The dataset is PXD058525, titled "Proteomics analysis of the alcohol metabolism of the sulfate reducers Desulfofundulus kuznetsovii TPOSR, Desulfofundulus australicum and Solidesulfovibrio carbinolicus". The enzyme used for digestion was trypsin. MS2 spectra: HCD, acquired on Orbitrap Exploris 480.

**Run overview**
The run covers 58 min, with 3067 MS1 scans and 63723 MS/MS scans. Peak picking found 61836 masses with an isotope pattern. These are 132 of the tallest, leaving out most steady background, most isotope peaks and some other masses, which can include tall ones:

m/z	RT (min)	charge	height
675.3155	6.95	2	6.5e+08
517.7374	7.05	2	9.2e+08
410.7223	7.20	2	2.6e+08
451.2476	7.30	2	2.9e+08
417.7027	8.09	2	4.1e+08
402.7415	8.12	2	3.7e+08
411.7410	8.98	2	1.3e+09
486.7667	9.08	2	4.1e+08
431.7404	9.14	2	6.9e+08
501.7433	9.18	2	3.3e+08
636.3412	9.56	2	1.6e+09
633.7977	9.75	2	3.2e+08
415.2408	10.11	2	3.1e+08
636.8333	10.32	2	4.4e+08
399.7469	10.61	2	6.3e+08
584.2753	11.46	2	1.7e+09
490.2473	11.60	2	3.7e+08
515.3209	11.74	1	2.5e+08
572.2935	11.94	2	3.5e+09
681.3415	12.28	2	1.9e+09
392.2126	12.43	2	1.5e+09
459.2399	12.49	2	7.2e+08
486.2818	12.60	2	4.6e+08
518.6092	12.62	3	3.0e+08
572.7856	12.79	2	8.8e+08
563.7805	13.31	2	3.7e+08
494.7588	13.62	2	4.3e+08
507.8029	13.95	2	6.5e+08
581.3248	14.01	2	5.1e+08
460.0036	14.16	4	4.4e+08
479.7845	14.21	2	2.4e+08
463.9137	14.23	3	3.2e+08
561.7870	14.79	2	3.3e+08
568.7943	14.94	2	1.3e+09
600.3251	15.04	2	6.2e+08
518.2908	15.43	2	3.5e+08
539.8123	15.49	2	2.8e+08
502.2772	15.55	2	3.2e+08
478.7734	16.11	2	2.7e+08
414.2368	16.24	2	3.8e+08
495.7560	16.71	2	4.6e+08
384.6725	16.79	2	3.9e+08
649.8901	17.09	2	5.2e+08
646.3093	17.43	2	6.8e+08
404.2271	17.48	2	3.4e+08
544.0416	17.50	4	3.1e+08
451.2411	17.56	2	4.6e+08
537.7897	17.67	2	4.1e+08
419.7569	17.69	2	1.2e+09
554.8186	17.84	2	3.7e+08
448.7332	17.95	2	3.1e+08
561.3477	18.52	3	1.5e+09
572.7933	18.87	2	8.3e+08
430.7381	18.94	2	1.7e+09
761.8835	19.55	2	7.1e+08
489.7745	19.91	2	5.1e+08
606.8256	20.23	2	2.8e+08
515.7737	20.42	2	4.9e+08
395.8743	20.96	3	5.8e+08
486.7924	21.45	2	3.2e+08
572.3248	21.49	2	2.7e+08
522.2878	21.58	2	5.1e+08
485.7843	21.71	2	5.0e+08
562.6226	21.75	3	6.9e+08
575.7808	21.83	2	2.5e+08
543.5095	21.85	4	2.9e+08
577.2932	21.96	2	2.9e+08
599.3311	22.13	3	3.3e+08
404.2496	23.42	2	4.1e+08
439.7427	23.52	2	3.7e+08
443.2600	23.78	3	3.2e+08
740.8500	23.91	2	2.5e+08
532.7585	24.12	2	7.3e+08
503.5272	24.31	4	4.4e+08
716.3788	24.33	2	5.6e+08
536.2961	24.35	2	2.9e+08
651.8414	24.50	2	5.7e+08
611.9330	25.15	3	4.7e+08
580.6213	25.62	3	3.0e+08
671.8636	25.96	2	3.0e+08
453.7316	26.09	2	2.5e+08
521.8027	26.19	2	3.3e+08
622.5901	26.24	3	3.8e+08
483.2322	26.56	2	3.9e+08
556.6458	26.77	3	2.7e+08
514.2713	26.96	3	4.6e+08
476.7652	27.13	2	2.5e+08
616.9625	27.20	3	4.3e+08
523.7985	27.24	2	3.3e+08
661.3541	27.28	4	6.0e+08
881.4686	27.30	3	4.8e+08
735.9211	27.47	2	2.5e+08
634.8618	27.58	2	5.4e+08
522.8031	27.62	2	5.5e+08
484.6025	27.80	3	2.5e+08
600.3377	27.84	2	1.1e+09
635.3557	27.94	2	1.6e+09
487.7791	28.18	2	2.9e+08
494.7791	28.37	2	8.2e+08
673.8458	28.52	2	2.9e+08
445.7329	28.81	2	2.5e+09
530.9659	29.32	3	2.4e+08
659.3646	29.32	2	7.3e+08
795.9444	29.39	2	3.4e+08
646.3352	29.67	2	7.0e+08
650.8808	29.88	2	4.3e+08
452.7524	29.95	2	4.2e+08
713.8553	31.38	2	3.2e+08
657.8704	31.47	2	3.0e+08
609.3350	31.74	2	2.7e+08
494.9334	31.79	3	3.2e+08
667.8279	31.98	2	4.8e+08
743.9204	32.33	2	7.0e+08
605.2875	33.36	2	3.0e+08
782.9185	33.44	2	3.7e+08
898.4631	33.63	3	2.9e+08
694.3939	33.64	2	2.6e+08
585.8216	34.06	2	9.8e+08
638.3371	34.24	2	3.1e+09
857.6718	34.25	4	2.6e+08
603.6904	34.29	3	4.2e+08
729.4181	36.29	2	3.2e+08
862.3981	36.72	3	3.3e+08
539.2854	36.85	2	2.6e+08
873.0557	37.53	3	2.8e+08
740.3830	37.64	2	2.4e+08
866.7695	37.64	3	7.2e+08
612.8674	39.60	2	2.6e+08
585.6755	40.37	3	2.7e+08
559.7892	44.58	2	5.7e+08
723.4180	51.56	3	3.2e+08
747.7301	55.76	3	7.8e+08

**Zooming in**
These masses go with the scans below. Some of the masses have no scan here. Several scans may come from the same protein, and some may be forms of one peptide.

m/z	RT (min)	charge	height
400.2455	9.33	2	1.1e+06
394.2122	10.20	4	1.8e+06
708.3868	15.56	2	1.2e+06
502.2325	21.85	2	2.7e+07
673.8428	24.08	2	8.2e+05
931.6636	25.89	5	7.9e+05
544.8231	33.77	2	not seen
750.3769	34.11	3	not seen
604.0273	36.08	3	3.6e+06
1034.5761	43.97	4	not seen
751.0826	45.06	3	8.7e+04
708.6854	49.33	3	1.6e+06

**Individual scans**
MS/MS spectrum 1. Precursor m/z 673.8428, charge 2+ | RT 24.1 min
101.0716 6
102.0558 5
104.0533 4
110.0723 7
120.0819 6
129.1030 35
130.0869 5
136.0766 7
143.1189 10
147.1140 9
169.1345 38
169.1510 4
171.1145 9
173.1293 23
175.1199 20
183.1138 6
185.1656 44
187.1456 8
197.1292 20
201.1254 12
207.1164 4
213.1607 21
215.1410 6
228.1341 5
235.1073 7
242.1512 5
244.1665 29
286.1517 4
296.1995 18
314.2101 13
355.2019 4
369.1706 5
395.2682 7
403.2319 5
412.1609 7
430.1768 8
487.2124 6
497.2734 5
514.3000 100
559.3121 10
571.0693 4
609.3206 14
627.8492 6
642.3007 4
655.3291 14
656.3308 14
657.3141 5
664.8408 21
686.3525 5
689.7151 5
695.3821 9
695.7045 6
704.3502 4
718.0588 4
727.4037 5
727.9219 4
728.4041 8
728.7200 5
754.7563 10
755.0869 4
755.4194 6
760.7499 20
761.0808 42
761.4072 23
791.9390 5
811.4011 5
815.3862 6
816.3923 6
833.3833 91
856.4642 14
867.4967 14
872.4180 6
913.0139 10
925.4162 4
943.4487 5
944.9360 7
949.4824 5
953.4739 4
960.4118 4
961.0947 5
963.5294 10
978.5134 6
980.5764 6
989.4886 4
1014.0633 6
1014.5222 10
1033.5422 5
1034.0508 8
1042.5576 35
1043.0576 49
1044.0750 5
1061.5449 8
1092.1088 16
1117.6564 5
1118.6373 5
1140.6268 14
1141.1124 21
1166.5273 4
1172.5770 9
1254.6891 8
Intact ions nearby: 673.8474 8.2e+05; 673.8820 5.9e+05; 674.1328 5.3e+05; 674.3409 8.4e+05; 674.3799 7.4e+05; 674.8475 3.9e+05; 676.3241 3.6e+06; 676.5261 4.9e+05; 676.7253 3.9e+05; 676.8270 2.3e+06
Peptide candidates:
- EREVFGDPLER (0.50)
Protein: NAD(P)H dehydrogenase (C3Y92_12210, A0A4V0YQY7, Solidesulfovibrio carbinolicus), if the peptide is right
Peak annotations:
m/z 102.06: a1
m/z 120.08: immonium F
m/z 175.12: y1
m/z 286.15: b2
m/z 497.27: y4-17
m/z 514.30: y4
m/z 609.32: y10(2+)
m/z 664.84: prec-18(2+)
m/z 686.35: y6
m/z 816.39: y7-17
m/z 833.38: b7
m/z 1061.54: y9
m/z 1172.58: b10

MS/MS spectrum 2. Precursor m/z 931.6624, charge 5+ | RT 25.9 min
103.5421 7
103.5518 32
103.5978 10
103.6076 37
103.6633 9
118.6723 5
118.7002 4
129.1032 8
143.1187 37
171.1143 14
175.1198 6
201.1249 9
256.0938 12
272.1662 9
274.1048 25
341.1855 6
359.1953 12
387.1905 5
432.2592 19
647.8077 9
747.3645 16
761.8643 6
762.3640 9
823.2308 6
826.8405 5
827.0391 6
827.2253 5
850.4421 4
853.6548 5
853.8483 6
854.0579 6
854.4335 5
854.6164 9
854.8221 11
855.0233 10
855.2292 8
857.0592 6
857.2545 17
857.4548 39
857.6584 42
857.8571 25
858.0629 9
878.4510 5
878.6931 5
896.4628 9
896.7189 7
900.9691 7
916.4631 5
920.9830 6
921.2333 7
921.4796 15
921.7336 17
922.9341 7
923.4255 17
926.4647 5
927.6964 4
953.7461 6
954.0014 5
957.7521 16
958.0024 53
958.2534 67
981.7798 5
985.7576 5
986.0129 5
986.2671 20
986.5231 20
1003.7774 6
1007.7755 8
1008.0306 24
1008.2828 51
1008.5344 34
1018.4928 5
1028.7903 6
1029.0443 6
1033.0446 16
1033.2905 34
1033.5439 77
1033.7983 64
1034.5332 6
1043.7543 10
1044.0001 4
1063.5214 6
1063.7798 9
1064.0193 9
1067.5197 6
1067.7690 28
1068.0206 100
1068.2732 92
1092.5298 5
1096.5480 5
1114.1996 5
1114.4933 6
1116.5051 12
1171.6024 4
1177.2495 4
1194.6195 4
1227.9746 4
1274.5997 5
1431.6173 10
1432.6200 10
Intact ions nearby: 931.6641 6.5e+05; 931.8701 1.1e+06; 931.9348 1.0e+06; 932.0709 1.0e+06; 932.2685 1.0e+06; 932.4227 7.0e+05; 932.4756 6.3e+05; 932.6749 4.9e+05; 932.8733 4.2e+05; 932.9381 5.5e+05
Peptide candidates: none found

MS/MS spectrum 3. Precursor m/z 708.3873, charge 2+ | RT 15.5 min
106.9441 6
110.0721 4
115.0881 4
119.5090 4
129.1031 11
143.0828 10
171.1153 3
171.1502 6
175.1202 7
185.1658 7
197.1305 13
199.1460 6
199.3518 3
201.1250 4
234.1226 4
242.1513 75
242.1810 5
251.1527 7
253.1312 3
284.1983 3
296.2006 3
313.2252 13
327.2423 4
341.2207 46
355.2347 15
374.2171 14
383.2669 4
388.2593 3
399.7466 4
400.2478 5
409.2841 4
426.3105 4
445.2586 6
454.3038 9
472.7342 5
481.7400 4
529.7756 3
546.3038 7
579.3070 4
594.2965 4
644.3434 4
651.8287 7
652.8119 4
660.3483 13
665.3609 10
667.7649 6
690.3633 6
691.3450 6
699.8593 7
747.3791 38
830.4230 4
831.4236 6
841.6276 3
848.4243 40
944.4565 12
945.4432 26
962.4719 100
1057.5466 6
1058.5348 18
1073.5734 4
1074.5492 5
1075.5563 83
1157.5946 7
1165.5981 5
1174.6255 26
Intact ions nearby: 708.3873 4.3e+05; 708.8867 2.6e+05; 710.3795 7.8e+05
Peptide candidates:
- AAVVLNTSNTAAQR (0.99)
Protein: NAD(P)H dehydrogenase (C3Y92_12210, A0A4V0YQY7, Solidesulfovibrio carbinolicus)
Peak annotations:
m/z 115.09: a2
m/z 143.08: b2
m/z 171.12: AV internal
m/z 171.15: VV-28 internal
m/z 175.12: y1
m/z 199.15: VV internal
m/z 242.15: b3
m/z 313.23: a4
m/z 341.22: b4
m/z 374.22: y3
m/z 383.27: AVVL internal
m/z 426.31: a5
m/z 445.26: y4
m/z 454.30: b5
m/z 472.73: y9-18(2+)
m/z 481.74: y9(2+)
m/z 546.30: y5
m/z 579.31: y11-17(2+)
m/z 660.35: y6
m/z 747.38: y7
m/z 830.42: y8-18
m/z 848.42: y8
m/z 944.46: y9-18
m/z 945.44: y9-17
m/z 962.47: y9
m/z 1057.55: y10-18
m/z 1058.53: y10-17
m/z 1075.56: y10
m/z 1157.59: y11-17
m/z 1174.63: y11

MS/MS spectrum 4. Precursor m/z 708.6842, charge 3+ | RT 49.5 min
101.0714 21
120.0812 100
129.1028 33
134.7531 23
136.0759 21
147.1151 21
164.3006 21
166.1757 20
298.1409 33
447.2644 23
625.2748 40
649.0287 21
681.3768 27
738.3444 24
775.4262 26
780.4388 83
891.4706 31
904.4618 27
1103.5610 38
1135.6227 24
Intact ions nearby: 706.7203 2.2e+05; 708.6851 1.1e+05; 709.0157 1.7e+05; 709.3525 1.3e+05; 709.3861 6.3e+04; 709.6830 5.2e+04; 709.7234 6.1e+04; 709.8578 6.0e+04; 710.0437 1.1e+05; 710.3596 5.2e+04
Peptide candidates: no reliable match

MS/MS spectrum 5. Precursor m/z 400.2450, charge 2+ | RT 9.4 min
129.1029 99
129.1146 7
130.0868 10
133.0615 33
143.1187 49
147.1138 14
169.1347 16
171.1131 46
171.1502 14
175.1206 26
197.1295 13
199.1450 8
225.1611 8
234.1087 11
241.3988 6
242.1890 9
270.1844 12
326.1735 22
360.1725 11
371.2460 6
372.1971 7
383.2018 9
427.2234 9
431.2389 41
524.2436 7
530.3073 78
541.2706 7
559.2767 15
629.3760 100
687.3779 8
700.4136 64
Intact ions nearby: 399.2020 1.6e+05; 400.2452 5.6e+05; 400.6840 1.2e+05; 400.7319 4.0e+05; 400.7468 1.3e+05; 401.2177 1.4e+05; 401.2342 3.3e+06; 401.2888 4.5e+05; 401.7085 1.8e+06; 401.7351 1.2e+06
Peptide candidates:
- VAVVQQR (0.99)
Protein: Nucleotidyl transferase AbiEii/AbiGii toxin family protein (C3Y92_13730, A0A4P6HNJ9, Solidesulfovibrio carbinolicus)
Peak annotations:
m/z 129.11: immonium R
m/z 143.12: a2
m/z 171.11: b2
m/z 171.15: VV-28 internal
m/z 175.12: y1
m/z 199.15: VV internal
m/z 242.19: a3
m/z 270.18: b3
m/z 431.24: y3
m/z 530.31: y4
m/z 629.38: y5
m/z 700.41: y6

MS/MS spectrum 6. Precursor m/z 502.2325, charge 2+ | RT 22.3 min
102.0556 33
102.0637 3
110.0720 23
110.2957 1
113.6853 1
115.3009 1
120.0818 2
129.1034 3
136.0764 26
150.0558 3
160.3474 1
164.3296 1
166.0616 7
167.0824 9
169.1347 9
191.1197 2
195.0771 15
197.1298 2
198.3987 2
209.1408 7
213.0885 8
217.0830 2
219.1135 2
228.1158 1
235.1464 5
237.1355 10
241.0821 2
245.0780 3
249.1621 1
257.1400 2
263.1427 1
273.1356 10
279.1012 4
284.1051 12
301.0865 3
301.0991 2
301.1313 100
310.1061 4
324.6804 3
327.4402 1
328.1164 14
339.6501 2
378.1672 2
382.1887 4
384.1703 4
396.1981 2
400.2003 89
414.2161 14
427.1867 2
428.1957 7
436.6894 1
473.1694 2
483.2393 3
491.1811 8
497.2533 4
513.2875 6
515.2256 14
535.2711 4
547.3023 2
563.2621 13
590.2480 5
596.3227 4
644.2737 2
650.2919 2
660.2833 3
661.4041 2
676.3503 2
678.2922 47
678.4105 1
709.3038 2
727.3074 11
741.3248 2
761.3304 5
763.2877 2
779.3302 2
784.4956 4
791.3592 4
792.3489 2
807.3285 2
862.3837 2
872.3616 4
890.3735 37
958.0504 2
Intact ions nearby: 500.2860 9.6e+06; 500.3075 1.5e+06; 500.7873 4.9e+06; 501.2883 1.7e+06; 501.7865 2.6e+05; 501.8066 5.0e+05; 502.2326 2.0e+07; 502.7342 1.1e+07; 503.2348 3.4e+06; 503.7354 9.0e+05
Peptide candidates:
- NWLDDNAR (0.55)
Protein: Protein translocase subunit SecA (secA, A0A1M4WLW6, Desulfofundulus australicus), if the peptide is right
Peak annotations:
m/z 273.14: a2
m/z 284.11: b2-17
m/z 301.13: b2
m/z 396.20: b3-18
m/z 414.22: b3
m/z 590.25: y5
m/z 644.27: b5

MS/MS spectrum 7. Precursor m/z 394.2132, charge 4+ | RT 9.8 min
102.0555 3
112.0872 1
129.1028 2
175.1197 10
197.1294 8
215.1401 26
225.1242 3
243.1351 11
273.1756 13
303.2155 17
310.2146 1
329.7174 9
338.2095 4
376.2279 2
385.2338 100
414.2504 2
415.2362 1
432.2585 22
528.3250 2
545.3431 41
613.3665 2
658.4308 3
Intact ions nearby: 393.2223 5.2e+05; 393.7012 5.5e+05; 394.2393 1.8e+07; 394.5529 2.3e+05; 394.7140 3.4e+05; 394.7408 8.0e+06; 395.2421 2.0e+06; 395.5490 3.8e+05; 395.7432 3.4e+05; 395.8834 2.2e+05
Peptide candidates: unidentified

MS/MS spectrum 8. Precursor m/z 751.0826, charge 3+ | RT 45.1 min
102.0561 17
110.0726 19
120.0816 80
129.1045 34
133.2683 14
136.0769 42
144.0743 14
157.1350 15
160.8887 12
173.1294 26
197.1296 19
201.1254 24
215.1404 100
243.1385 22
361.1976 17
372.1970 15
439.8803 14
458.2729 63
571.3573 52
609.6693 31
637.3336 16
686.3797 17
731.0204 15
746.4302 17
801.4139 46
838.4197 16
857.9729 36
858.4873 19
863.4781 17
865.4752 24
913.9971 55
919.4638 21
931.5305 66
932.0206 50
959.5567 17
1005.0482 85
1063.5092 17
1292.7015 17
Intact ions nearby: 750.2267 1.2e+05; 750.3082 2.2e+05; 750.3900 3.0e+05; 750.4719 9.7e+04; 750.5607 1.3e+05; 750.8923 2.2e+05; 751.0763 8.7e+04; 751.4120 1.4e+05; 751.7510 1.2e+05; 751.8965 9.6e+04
Peptide candidates:
- EIFFTLRPVYALDDLPVSR (0.90)
Protein: Methyltransferase domain-containing protein (C3Y92_03045, A0A4P6HQ38, Solidesulfovibrio carbinolicus)
Peak annotations:
m/z 102.06: a1
m/z 120.08: immonium F
m/z 136.08: immonium Y
m/z 197.13: PV internal
m/z 215.14: a2
m/z 243.14: b2
m/z 372.20: b3-18
m/z 458.27: y4
m/z 571.36: y5
m/z 686.38: y6
m/z 801.41: y7
m/z 857.97: y15(2+)
m/z 931.53: y16(2+)
m/z 1005.05: y17(2+)

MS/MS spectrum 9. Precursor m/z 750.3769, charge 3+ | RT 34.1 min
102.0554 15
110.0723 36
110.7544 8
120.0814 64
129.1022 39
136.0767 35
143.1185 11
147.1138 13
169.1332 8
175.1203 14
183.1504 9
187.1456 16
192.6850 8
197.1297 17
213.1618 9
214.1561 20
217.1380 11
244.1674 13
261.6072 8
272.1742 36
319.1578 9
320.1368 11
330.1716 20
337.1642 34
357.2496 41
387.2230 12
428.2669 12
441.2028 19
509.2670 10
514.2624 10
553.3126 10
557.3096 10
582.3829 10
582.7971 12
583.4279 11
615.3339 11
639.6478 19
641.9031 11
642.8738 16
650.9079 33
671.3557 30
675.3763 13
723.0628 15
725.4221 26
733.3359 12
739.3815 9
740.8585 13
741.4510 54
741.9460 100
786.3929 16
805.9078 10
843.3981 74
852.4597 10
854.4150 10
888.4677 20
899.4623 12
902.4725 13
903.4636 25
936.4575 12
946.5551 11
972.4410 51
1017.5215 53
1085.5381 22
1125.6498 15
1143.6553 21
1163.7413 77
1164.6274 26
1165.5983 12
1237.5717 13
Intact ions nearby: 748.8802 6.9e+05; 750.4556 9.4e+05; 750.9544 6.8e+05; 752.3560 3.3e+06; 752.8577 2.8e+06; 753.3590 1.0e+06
Peptide candidates:
- VMRPGLAYEFLEGDGGEGVPR (0.99)
Protein: NAD(P)H dehydrogenase (C3Y92_12210, A0A4V0YQY7, Solidesulfovibrio carbinolicus)
Peak annotations:
m/z 102.06: immonium E
m/z 120.08: immonium F
m/z 136.08: immonium Y
m/z 175.12: y1
m/z 272.17: y2
m/z 387.22: b3
m/z 428.27: y4
m/z 509.27: b9(2+)
m/z 557.31: y5
m/z 582.80: b10(2+)
m/z 671.36: y7
m/z 725.42: b7
m/z 786.39: y8
m/z 843.40: y9
m/z 888.47: b8
m/z 972.44: y10
m/z 1017.52: b9
m/z 1085.54: y11

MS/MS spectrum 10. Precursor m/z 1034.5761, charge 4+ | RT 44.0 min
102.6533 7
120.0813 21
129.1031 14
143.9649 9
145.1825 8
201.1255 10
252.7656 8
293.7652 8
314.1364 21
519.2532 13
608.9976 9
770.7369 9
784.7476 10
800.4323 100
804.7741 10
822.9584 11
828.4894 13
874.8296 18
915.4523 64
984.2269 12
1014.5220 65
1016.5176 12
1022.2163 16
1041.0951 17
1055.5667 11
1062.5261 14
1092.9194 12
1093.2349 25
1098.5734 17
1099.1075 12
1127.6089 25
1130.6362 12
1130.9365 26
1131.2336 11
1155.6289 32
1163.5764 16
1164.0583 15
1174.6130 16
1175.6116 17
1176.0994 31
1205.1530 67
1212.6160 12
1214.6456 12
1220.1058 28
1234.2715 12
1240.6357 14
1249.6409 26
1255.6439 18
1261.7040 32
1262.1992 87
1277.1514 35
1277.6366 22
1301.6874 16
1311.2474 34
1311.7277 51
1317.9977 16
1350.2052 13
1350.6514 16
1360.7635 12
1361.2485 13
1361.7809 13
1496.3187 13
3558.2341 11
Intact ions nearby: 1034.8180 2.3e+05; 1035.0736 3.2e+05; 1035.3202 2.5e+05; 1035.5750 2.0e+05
Peptide candidates:
- SLIIMNRPSLDKFQPQLVDGGVLVVNSSLVDPALADASR (0.90)
Protein: 2-oxoacid:ferredoxin oxidoreductase subunit gamma (C3Y92_16775, A0A4P6I4B2, Solidesulfovibrio carbinolicus)
Peak annotations:
m/z 120.08: immonium F
m/z 201.13: b2
m/z 519.25: y5
m/z 770.74: b21(3+)
m/z 800.43: y8
m/z 828.49: b7
m/z 915.45: y9
m/z 1014.52: y10
m/z 1041.10: b18(2+)
m/z 1127.61: y11
m/z 1155.63: b21(2+)
m/z 1205.15: b22(2+)
m/z 1214.65: y12
m/z 1261.70: b23(2+)
m/z 1262.20: b23(2+) M+1
m/z 1301.69: y13
m/z 1311.25: b24(2+)
m/z 1360.76: b25(2+)
m/z 1496.32: b28-17(2+)

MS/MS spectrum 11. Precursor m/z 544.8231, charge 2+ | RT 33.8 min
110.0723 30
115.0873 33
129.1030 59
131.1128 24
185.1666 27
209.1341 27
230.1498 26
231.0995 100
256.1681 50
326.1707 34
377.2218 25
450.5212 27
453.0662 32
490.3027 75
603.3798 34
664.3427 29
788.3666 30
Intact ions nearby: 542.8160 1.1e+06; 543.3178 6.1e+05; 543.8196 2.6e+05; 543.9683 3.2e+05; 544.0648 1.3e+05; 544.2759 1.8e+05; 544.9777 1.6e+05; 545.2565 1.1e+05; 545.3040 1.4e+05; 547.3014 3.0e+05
Peptide candidates:
- AALLFTKIPD (0.60)
Protein: Methyltransferase domain-containing protein (C3Y92_03045, A0A4P6HQ38, Solidesulfovibrio carbinolicus), if the peptide is right
Peak annotations:
m/z 115.09: a2
m/z 231.10: y2
m/z 256.17: b3
m/z 326.17: y3-18
m/z 490.30: LFTK internal

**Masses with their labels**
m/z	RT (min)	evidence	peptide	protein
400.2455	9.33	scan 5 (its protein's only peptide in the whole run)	VAVVQQR	Nucleotidyl transferase AbiEii/AbiGii toxin family protein (A0A4P6HNJ9) (rests on one peptide)
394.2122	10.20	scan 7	not assigned	-
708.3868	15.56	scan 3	AAVVLNTSNTAAQR	NAD(P)H dehydrogenase (A0A4V0YQY7)
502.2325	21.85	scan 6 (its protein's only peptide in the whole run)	NWLDDNAR (uncertain)	secA, if the peptide is right (rests on one peptide)
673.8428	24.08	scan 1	EREVFGDPLER (uncertain)	NAD(P)H dehydrogenase (A0A4V0YQY7), if the peptide is right
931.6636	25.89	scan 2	not assigned	-
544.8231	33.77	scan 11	AALLFTKIPD (uncertain)	Methyltransferase domain-containing protein (A0A4P6HQ38), if the peptide is right
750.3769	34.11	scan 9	VMRPGLAYEFLEGDGGEGVPR	NAD(P)H dehydrogenase (A0A4V0YQY7)
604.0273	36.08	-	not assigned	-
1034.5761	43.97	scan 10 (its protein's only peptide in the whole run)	SLIIMNRPSLDKFQPQLVDGGVLVVNSSLVDPALADASR	2-oxoacid:ferredoxin oxidoreductase subunit gamma (A0A4P6I4B2) (rests on one peptide)
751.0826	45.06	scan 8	EIFFTLRPVYALDDLPVSR	Methyltransferase domain-containing protein (A0A4P6HQ38)
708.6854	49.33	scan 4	not assigned	-

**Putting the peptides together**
- Scans 3 and 9: 2 peptides of NAD(P)H dehydrogenase (C3Y92_12210, A0A4V0YQY7, Solidesulfovibrio carbinolicus). These scans cover residues 98-118 and 125-138 of its 198 residues. Scan 1 may belong here too.